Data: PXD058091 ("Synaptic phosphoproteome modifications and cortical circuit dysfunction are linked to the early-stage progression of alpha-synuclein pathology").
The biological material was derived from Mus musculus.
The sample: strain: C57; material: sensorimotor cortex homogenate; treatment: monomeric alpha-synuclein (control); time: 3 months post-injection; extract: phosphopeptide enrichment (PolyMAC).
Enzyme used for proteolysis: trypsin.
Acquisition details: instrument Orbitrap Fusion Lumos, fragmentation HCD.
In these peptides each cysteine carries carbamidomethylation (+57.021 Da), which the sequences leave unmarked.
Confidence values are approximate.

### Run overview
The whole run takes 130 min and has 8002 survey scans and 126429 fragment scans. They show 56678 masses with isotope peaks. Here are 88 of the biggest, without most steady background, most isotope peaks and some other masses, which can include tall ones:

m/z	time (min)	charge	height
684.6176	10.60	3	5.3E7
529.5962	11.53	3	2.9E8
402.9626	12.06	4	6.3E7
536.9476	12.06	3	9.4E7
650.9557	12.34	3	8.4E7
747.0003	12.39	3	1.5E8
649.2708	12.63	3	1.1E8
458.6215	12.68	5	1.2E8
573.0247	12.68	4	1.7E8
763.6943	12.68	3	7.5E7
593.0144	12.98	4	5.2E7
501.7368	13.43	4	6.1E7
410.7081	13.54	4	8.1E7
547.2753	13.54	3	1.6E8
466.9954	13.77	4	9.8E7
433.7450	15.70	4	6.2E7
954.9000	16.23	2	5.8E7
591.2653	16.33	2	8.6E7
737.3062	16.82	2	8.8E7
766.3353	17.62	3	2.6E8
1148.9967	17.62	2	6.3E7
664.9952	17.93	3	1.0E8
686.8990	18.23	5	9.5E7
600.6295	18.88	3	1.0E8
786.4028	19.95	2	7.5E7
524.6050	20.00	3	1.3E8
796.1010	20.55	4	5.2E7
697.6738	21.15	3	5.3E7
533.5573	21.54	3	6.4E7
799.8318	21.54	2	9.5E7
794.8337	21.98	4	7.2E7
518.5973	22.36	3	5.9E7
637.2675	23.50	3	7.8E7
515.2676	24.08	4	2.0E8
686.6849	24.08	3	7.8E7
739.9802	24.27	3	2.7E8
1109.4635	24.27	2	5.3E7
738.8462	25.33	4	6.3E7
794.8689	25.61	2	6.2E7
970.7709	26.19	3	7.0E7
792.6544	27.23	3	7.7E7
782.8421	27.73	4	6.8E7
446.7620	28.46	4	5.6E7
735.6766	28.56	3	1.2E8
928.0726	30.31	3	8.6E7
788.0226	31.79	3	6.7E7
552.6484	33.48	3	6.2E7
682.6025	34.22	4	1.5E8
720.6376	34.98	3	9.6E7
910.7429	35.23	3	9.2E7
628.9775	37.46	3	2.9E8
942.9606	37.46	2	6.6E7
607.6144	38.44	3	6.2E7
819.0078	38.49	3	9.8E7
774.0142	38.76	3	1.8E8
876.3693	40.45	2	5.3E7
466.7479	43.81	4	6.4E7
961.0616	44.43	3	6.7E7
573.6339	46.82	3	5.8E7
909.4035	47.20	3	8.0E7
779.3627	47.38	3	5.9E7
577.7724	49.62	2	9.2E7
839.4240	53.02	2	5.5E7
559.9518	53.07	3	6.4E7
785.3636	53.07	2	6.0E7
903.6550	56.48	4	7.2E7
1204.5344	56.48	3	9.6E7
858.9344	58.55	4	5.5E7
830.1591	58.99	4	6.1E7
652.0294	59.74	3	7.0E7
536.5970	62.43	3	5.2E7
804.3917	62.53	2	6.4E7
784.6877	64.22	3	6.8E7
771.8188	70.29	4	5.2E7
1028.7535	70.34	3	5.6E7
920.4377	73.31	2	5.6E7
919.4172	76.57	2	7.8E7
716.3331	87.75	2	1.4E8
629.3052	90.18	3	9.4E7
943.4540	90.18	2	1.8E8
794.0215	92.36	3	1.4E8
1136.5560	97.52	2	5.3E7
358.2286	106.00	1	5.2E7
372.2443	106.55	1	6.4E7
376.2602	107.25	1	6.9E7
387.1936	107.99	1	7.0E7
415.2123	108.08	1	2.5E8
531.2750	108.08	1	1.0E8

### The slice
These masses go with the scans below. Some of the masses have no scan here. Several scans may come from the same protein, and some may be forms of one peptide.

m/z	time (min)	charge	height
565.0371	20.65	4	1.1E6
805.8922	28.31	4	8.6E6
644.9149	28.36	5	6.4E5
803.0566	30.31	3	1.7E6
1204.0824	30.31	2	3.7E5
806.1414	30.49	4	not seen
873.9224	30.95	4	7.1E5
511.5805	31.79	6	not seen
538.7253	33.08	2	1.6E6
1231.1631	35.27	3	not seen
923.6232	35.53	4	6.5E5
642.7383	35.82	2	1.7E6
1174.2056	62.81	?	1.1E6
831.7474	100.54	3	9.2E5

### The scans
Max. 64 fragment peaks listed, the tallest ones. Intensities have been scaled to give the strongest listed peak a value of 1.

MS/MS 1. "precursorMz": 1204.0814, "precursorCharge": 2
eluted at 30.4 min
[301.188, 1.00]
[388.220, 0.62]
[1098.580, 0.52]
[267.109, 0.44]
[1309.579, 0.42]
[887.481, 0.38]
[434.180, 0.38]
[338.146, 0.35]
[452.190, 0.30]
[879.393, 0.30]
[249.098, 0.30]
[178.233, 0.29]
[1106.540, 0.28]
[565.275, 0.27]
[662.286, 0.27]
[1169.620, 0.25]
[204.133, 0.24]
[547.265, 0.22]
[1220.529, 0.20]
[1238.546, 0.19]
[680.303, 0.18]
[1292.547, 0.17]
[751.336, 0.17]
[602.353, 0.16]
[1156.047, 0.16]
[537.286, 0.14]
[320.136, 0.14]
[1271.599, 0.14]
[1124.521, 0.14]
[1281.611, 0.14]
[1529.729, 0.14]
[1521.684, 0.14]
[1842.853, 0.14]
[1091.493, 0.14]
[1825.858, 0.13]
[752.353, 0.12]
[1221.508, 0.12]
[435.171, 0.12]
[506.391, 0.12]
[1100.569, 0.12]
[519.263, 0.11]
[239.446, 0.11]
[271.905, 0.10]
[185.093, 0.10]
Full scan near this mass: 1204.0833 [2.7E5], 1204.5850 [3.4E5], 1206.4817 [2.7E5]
Explained peaks: 204.133 [y2 +GK], 301.188 [y3 +P], 388.220 [y4 +S], 602.353 [y6 +TI], 887.481 [y9 +PST], 1098.580 [y11 +PN], 1169.620 [y12 +A], 267.109 [b2 +EH], 338.146 [b3 +A], 452.190 [b4 +N], 565.275 [b5 +I], 680.303 [b6 +D], 751.336 [b7 +A], 879.393 [b8 +Q], 1238.546 [b12], 1309.579 [b13 +A], 1825.858 [y19-NH3], 249.098 [b2-H2O], 320.136 [b3-H2O], 434.180 [b4-H2O], 547.265 [b5-H2O], 662.286 [b6-H2O], 1220.529 [b12-H2O], 1221.508 [b12-NH3], 1292.547 [b13-NH3], 185.093 [internal-PS]
Possible identities:
- EHANIDAQSGSQAPNPSTTISPGK: 99%
From: NAD-dependent protein deacetylase sirtuin-2 (Sirt2, Q8VDQ8)

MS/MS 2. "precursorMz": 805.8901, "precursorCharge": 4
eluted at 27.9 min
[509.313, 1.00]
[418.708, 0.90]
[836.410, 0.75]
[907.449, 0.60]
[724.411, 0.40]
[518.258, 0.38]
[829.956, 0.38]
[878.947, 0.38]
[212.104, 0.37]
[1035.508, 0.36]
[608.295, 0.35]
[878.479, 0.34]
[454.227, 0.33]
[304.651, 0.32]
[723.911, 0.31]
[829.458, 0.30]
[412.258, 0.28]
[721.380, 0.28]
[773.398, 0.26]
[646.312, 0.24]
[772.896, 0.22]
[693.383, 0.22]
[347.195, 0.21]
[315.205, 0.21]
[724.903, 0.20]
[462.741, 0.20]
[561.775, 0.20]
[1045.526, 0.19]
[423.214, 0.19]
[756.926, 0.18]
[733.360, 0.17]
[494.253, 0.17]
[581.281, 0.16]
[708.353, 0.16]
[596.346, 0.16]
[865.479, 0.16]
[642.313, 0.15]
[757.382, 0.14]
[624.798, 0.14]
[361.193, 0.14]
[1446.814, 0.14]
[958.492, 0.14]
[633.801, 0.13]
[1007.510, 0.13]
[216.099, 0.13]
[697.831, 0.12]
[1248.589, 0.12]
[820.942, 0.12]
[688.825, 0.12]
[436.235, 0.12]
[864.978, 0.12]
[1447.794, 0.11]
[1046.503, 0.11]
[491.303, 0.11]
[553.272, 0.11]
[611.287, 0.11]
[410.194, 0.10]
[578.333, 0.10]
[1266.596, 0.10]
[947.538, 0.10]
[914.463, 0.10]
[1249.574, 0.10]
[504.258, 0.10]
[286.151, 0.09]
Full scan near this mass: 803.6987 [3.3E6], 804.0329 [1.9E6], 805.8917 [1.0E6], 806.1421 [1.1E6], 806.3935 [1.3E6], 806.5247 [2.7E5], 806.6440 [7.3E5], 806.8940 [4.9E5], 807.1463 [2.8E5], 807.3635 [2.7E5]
Explained peaks: 315.205 [y3 +PAK], 412.258 [y4 +P], 509.313 [y5 +P], 958.492 [y9], 1045.526 [y10 +S], 772.896 [y15++], 286.151 [b2 +RE], 423.214 [b3 +H], 494.253 [b4 +A], 608.295 [b5 +N], 304.651 [b5++], 721.380 [b6 +I], 361.193 [b6++], 836.410 [b7 +D], 418.708 [b7++], 907.449 [b8 +A], 454.227 [b8++], 1035.508 [b9 +Q], 518.258 [b9++], 561.775 [b10++ +S], 1266.596 [b12 +GS], 633.801 [b12++], 697.831 [b13++ +Q], 578.333 [y6-H3PO4], 947.538 [y10-H3PO4], 1446.814 [y15-H3PO4], 723.911 [y15-H3PO4++], 829.458 [y17-H3PO4++], 864.978 [y18-H3PO4++], 410.194 [b7-NH3++], 581.281 [b11-H2O++], 1248.589 [b12-H2O], 1249.574 [b12-NH3], 624.798 [b12-H2O++], 688.825 [b13-H2O++], 693.383 [a6], 1007.510 [a9], 212.104 [internal-PN], 216.099 [internal-QS], 436.235 [internal-HANI], 724.411 [y15-H3PO4++ 13C], 773.398 [y15++ 13C], 829.956 [y17-H3PO4++ 13C], 865.479 [y18-H3PO4++ 13C]
Possible identities:
- REHANIDAQSGSQAPNPSTTISPGKS(ph)PPPAK: 60%
- REHANIDAQSGSQAPNPSTTIS(ph)PGKSPPPAK: 35%
From: NAD-dependent protein deacetylase sirtuin-2 (Sirt2, Q8VDQ8)

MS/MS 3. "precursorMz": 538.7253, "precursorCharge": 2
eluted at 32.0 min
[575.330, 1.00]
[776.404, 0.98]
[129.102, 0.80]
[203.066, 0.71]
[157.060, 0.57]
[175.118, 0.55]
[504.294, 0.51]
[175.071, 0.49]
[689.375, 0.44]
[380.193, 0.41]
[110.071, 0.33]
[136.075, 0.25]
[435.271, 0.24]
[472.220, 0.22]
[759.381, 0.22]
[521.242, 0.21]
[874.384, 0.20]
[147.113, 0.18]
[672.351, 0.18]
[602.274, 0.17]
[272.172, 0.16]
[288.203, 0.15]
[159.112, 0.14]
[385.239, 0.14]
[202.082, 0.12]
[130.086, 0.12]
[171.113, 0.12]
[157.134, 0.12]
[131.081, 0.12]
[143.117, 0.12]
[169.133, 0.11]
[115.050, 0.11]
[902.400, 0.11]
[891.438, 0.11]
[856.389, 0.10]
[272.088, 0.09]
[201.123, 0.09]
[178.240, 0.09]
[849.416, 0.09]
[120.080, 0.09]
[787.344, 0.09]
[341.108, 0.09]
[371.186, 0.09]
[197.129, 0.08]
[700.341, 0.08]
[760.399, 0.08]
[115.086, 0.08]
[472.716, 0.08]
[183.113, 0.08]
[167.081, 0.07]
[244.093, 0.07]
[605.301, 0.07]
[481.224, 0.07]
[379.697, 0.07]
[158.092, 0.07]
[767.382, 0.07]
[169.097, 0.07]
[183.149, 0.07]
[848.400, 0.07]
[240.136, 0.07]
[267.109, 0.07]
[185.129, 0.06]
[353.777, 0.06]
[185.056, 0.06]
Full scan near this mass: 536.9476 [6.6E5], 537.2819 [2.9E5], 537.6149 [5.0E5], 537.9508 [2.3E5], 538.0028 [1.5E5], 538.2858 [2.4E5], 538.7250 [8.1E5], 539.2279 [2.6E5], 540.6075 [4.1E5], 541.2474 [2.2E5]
Explained peaks: 175.118 [y1 +R], 288.203 [y2 +L], 435.271 [y3 +F], 602.274 [y4 +S(ph)], 787.344 [y6 +NA], 874.384 [y7 +S], 203.066 [b2 +SD], 158.092 [y1-NH3], 504.294 [y4-H3PO4], 575.330 [y5-H3PO4], 689.375 [y6-H3PO4], 776.404 [y7-H3PO4], 891.438 [y8-H3PO4], 185.056 [b2-H2O], 272.088 [b3-H2O], 175.071 [a2], 202.082 [internal-SN], 120.080 [F immonium]
Possible identities:
- SDSNAS(ph)FLR: 99%
From: Ankyrin-2 (Ank2, Q8C8R3)

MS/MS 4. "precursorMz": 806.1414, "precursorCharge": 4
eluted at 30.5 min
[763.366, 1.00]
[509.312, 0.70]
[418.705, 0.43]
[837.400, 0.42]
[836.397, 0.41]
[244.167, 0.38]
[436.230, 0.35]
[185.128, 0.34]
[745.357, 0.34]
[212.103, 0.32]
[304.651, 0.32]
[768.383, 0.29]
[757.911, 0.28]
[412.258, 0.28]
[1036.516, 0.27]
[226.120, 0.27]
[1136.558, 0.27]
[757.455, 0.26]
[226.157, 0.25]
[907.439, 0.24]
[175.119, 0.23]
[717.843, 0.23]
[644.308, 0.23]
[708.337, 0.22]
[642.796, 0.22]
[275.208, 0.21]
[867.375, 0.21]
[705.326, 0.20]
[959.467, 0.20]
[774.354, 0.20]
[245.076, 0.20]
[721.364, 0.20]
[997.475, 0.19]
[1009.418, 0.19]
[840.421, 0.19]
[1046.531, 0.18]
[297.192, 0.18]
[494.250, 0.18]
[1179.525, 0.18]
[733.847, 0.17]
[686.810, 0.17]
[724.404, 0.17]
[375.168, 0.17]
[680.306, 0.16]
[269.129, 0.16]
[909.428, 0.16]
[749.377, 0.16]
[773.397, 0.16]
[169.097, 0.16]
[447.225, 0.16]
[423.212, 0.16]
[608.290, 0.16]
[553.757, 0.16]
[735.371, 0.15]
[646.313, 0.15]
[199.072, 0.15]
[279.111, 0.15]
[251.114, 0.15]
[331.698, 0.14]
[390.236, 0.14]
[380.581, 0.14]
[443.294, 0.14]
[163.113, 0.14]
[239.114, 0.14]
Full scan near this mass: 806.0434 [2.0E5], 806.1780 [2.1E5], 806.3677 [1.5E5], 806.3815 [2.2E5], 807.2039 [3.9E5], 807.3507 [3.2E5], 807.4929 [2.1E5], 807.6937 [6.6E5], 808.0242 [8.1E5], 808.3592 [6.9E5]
Explained peaks: 412.258 [y4], 509.312 [y5 +P], 423.212 [b3 +REH], 494.250 [b4 +A], 608.290 [b5 +N], 304.651 [b5++], 721.364 [b6 +I], 836.397 [b7 +D], 418.705 [b7++], 907.439 [b8 +A], 297.192 [y3-H2O], 269.129 [b2-NH3], 239.114 [b4-NH3++], 436.230 [internal-HANI], 837.400 [b7 13C]
Possible identities:
- REHANIDAQSGSQAPNPSTTIS(ph)PGKSPPPAK picked at isotope +1: 25%
- REHANIDAQSGSQAPNPSTTISPGKS(ph)PPPAK picked at isotope +1: 20%
- REHANIDAQS(ph)GSQAPNPSTTISPGKSPPPAK picked at isotope +1: 10%
- REHANIDAQSGS(ph)QAPNPSTTISPGKSPPPAK picked at isotope +1: 5%
From: NAD-dependent protein deacetylase sirtuin-2 (Sirt2, Q8VDQ8), if the peptide is right

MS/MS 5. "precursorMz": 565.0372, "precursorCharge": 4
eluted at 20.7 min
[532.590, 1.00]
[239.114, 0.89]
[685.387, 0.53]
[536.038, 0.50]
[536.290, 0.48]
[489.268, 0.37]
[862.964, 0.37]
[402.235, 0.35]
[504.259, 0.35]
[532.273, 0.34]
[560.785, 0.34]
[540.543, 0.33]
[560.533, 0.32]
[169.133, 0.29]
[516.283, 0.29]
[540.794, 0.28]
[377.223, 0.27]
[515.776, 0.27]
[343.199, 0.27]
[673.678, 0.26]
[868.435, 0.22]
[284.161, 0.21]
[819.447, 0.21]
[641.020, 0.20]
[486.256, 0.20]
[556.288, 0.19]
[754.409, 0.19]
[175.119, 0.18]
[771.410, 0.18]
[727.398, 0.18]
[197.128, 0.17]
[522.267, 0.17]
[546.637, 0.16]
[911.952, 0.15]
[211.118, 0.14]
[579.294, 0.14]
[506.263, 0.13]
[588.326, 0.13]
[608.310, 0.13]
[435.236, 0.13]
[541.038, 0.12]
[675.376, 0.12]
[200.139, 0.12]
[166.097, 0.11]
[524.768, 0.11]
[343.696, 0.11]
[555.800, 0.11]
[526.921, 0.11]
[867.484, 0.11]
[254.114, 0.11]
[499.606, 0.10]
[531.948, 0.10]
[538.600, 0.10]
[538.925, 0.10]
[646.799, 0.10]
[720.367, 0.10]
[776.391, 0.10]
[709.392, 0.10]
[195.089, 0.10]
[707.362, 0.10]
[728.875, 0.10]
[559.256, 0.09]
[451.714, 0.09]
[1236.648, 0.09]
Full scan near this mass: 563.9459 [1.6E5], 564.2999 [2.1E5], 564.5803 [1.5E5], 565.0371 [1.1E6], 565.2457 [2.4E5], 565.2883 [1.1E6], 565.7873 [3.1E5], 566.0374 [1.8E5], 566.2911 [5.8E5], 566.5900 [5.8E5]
Explained peaks: 402.235 [y4], 489.268 [y5 +S], 685.387 [y7 +PV], 343.199 [y7++], 776.391 [y14++], 868.435 [y16++ +PS], 579.294 [y16+++], 911.952 [y17++ +S], 608.310 [y17+++], 673.678 [y19+++ +PV], 707.362 [y20+++ +T], 239.114 [b2 +HT], 435.236 [b4 +PV], 522.267 [b5 +S], 200.139 [y2-H2O], 754.409 [y8-H3PO4], 727.398 [y14-H3PO4++], 819.447 [y16-H3PO4++], 862.964 [y17-H3PO4++], 504.259 [b5-H2O], 211.118 [a2], 540.543 [precursor-H3PO4++++], 560.533 [precursor-H2O++++], 560.785 [precursor-NH3++++], 169.133 [internal-PV-CO], 197.128 [internal-PV], 284.161 [internal-PVS], 540.794 [precursor-H3PO4++++ 13C]
Possible identities:
- HTPVSPSSKNEKLS(ph)PVSPSAK: 90%
- HTPVSPSS(ph)KNEKLSPVSPSAK: 5%
From: Ankyrin-2 (Ank2, Q8C8R3)

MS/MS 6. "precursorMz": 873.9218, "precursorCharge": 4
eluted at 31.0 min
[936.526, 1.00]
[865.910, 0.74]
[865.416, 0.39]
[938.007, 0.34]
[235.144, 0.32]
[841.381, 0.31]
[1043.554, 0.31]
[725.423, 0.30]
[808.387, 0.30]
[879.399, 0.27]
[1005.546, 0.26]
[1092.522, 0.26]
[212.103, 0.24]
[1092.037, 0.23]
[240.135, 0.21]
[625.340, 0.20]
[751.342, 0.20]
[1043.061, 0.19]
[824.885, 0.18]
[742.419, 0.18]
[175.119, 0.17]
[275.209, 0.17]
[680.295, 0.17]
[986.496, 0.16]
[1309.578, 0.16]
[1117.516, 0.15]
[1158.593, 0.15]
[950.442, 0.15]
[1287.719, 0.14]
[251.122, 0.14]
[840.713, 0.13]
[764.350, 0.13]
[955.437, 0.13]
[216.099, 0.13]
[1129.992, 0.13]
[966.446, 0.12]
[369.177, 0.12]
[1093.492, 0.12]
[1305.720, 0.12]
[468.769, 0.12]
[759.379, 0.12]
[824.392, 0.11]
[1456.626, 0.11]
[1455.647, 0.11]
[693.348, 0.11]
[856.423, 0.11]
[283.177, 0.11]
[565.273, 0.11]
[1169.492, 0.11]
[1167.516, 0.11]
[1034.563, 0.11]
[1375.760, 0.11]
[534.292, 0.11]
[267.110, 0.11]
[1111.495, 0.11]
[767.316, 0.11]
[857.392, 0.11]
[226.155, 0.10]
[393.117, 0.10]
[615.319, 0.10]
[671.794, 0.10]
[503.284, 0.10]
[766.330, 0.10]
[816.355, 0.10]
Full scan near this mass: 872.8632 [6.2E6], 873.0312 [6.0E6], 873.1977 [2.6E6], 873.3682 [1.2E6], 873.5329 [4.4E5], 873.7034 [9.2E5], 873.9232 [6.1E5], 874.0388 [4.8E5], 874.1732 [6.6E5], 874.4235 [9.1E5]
Explained peaks: 175.119 [y1 +R], 742.419 [y7], 936.526 [y9 +PP], 468.769 [y9++], 693.348 [y13++], 986.496 [y19++], 1092.037 [y21++ +PN], 267.110 [b2 +EH], 565.273 [b5 +ANI], 680.295 [b6 +D], 751.342 [b7 +A], 879.399 [b8 +Q], 966.446 [b9 +S], 1309.578 [b13], 1005.546 [y10-H3PO4], 503.284 [y10-H3PO4++], 1287.719 [y13-H3PO4], 1043.061 [y21-H3PO4++], 1093.492 [b22-H2O++], 283.177 [internal-PGK]
Possible identities:
- EHANIDAQSGSQAPNPSTTISPGKS(ph)PPPAKEAAR picked at isotope +1: 90%
From: NAD-dependent protein deacetylase sirtuin-2 (Sirt2, Q8VDQ8)

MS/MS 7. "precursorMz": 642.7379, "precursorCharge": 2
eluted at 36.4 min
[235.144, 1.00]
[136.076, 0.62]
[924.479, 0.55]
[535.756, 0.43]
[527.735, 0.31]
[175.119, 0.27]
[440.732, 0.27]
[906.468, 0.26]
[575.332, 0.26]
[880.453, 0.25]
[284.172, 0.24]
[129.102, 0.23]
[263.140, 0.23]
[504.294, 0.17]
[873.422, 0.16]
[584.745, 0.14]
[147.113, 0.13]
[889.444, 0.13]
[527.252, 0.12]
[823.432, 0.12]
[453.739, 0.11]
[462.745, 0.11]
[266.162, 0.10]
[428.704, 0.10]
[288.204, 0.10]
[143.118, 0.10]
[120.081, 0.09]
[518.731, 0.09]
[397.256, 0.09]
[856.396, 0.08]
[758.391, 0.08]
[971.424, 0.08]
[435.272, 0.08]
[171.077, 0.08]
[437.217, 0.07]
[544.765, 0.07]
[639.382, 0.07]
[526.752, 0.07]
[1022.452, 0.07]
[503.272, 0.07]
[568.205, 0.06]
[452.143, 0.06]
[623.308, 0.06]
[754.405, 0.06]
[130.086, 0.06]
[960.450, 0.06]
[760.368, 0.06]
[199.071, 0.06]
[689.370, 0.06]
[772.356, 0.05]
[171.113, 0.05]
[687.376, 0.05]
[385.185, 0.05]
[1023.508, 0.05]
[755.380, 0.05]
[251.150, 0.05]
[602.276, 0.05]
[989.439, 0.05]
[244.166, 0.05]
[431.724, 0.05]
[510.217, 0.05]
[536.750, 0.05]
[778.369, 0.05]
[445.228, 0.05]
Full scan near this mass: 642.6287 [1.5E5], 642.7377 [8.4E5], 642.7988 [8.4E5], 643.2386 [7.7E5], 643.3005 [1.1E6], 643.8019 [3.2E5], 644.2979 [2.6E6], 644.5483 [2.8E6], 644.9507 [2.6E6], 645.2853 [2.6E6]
Compared with scan 3, this peptide measures about 208.03 Da heavier. Shared peaks include that scan's y1, y2, y3 and y4.
Explained peaks: 175.119 [y1 +R], 288.204 [y2 +L], 435.272 [y3 +F], 602.276 [y4 +S(ph)], 504.294 [y4-H3PO4], 575.332 [y5-H3PO4], 689.370 [y6-H3PO4], 199.071 [b2-NH3], 120.081 [F immonium]
Possible identities:
- QSDS(ph)NAS(ph)FLR: 80%
- QS(ph)DSNAS(ph)FLR: 10%
From: a variant or close relative of Ankyrin-2 (Ank2, Q8C8R3)

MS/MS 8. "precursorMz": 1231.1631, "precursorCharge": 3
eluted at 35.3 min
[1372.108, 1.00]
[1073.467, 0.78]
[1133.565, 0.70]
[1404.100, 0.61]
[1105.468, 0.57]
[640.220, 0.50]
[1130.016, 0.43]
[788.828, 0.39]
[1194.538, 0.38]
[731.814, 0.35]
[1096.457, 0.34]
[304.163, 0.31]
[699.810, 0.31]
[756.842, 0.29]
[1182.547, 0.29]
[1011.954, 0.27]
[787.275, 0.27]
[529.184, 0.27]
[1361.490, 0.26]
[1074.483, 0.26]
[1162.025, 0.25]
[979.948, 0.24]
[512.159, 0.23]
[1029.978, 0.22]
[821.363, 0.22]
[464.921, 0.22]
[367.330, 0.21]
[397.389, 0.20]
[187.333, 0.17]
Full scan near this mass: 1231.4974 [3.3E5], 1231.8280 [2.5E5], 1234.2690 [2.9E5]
Explained peaks: 304.163 [y2 +ER], 731.814 [y11++], 788.828 [y12++ +N], 1105.468 [y18++], 1162.025 [y19++ +I], 1404.100 [y23++], 699.810 [y11-CH4SO++], 1073.467 [y18-CH4SO++], 1096.457 [y18-H2O++], 1130.016 [y19-CH4SO++], 1372.108 [y23-CH4SO++], 787.275 [b7-H3PO4]
Possible identities:
- ESES(ph)DQEPEEEIGMTSEKNPQDEQERM(ox)EER: 30%
- ES(ph)ESDQEPEEEIGMTSEKNPQDEQERM(ox)EER: 25%
From: a variant or close relative of Ankyrin-2 (Ank2, Q8C8R3), if the peptide is right

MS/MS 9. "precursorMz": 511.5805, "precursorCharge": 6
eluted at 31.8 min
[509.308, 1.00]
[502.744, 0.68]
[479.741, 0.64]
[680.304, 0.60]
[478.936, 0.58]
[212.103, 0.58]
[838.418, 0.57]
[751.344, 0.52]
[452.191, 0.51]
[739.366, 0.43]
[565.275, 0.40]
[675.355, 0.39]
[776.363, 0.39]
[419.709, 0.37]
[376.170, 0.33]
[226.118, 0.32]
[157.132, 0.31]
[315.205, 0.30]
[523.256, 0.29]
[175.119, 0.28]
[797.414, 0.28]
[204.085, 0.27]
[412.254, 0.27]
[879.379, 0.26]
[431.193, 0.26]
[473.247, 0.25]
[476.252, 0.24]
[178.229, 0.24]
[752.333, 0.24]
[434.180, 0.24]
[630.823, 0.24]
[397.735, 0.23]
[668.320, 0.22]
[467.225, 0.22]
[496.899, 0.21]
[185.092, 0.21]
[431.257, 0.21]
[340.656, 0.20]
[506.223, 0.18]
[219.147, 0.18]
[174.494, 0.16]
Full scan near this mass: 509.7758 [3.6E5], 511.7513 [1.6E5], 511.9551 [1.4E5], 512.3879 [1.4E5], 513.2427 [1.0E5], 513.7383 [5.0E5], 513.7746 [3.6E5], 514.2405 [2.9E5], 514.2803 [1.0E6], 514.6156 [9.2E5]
Against scan 1, the neutral mass is about 657.29 Da heavier. Recurring here: scan 1's b4, b5, b6, b7 and b8.
Explained peaks: 315.205 [y3 +PAK], 412.254 [y4 +P], 509.308 [y5 +P], 479.741 [y9++], 523.256 [y10++ +S], 452.191 [b4], 565.275 [b5 +I], 680.304 [b6 +D], 340.656 [b6++], 751.344 [b7 +A], 376.170 [b7++], 879.379 [b8 +Q], 434.180 [b4-H2O], 431.193 [b8-H2O++], 752.333 [b15-NH3++], 185.092 [internal-PS], 212.103 [internal-PN]
Possible identities:
- EHANIDAQSGSQAPNPSTTISPGKS(ph)PPPAK: 70%
- EHANIDAQSGSQAPNPSTTIS(ph)PGKSPPPAK: 10%
From: NAD-dependent protein deacetylase sirtuin-2 (Sirt2, Q8VDQ8), if the peptide is right

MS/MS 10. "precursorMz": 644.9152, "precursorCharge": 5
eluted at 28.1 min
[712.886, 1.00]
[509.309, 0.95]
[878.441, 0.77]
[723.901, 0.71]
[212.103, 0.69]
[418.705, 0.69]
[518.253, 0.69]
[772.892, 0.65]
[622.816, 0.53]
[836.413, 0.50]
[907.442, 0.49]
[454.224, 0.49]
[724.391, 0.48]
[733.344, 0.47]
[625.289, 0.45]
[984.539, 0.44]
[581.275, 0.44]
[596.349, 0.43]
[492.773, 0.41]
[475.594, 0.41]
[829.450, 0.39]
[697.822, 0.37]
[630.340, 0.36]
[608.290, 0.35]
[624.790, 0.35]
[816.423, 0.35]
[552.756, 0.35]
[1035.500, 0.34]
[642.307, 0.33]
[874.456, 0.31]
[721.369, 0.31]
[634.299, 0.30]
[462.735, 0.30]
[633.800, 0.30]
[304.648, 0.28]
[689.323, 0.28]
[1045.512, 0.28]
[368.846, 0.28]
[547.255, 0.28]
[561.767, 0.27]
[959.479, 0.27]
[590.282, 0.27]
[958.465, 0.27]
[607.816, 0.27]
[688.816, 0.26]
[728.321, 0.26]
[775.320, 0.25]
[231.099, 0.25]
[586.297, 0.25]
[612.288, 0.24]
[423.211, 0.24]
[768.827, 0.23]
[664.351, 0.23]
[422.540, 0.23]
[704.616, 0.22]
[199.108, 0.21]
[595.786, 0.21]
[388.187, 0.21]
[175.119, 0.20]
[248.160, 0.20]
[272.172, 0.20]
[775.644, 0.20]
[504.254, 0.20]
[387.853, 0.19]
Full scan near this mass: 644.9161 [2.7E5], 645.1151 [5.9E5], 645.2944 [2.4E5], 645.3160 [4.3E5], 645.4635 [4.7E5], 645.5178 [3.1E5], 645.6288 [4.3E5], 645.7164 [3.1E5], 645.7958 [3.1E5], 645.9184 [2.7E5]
Explained peaks: 509.309 [y5], 596.349 [y6 +S], 1045.512 [y10], 772.892 [y15++], 878.441 [y17++ +PN], 423.211 [b3 +REH], 608.290 [b5 +AN], 304.648 [b5++], 721.369 [b6 +I], 836.413 [b7 +D], 418.705 [b7++], 907.442 [b8 +A], 454.224 [b8++], 1035.500 [b9 +Q], 518.253 [b9++], 561.767 [b10++ +S], 590.282 [b11++ +G], 633.800 [b12++ +S], 697.822 [b13++ +Q], 733.344 [b14++ +A], 723.901 [y15-H3PO4++], 829.450 [y17-H3PO4++], 581.275 [b11-H2O++], 624.790 [b12-H2O++], 625.289 [b12-NH3++], 688.816 [b13-H2O++], 212.103 [internal-PN], 634.299 [b12++ 13C], 689.323 [b13-H2O++ 13C]
Possible identities:
- REHANIDAQSGSQAPNPSTTIS(ph)PGKSPPPAK: 65%
- REHANIDAQSGSQAPNPSTTISPGKS(ph)PPPAK: 30%
From: NAD-dependent protein deacetylase sirtuin-2 (Sirt2, Q8VDQ8)

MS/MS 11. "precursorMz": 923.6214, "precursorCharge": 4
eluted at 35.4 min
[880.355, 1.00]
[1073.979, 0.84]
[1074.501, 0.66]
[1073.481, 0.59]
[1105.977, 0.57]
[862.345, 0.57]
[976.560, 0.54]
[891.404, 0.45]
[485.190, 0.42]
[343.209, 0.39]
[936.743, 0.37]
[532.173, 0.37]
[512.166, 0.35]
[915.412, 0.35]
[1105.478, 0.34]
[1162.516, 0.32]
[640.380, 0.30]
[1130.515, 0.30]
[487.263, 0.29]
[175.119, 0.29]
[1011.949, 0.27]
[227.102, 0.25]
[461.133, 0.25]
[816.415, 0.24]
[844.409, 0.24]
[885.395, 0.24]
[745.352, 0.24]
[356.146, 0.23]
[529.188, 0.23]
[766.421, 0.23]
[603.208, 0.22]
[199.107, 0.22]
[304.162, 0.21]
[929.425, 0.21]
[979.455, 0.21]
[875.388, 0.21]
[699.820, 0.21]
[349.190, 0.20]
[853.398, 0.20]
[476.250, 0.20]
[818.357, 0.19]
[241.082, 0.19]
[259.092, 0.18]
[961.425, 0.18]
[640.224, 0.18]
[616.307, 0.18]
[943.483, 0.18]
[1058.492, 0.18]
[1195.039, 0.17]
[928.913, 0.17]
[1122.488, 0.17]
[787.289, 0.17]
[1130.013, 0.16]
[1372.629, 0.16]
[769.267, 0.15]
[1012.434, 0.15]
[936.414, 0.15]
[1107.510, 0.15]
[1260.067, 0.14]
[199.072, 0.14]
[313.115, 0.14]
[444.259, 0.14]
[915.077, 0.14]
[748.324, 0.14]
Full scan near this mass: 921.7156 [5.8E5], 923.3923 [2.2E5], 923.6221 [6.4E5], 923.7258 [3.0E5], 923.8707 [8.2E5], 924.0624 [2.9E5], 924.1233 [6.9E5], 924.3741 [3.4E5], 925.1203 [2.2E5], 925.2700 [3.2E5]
Explained peaks: 175.119 [y1 +R], 304.162 [y2 +E], 1122.488 [y8], 1105.478 [y18++], 936.414 [y23+++], 1058.492 [y8-CH4SO], 1073.481 [y18-CH4SO++], 199.072 [b2-H3PO4], 936.743 [y23+++ 13C], 1073.979 [y18-CH4SO++ 13C], 1105.977 [y18++ 13C]
Possible identities:
- ES(ph)ESDQEPEEEIGMTSEKNPQDEQERM(ox)EER: 30%
- ESES(ph)DQEPEEEIGMTSEKNPQDEQERM(ox)EER: 20%
- ESES(ph)DQEPEEEIGM(ox)TSEKNPQDEQERMEER: 5%
From: a variant or close relative of Ankyrin-2 (Ank2, Q8C8R3), if the peptide is right

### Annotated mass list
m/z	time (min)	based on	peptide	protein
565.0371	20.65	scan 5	HTPVSPSSKNEKLS(ph)PVSPSAK (site uncertain)	Ank2
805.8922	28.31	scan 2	REHANIDAQSGSQAPNPSTTISPGKS(ph)PPPAK (site uncertain)	Sirt2
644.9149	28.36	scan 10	REHANIDAQSGSQAPNPSTTIS(ph)PGKSPPPAK (site uncertain)	Sirt2
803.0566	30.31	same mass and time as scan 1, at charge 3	EHANIDAQSGSQAPNPSTTISPGK	Sirt2
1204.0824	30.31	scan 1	EHANIDAQSGSQAPNPSTTISPGK	Sirt2
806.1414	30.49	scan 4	REHANIDAQSGSQAPNPSTTIS(ph)PGKSPPPAK picked at isotope +1 (only a guess)	Sirt2, if the peptide is right
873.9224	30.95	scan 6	EHANIDAQSGSQAPNPSTTISPGKS(ph)PPPAKEAAR picked at isotope +1	Sirt2
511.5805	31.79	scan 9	EHANIDAQSGSQAPNPSTTISPGKS(ph)PPPAK (uncertain)	Sirt2, if the peptide is right
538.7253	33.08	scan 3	SDSNAS(ph)FLR	Ank2
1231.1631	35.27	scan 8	ESES(ph)DQEPEEEIGMTSEKNPQDEQERM(ox)EER (only a guess)	a variant or close relative of Ank2, if the peptide is right
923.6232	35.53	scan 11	ES(ph)ESDQEPEEEIGMTSEKNPQDEQERM(ox)EER (only a guess)	a variant or close relative of Ank2, if the peptide is right
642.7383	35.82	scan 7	QSDS(ph)NAS(ph)FLR (site uncertain)	a variant or close relative of Ank2
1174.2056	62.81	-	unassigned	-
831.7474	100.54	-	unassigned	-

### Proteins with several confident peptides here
- Scans 1, 2, 6 and 10: 3 peptides of NAD-dependent protein deacetylase sirtuin-2 (Sirt2, Q8VDQ8). These scans cover residues 347-381 of its 389 residues. Scans 4 and 9 may belong here too.
- Scans 3, 5 and 7: 3 peptides of Ankyrin-2 (Ank2, Q8C8R3) or of its close relatives. Scans 8 and 11 may belong here too.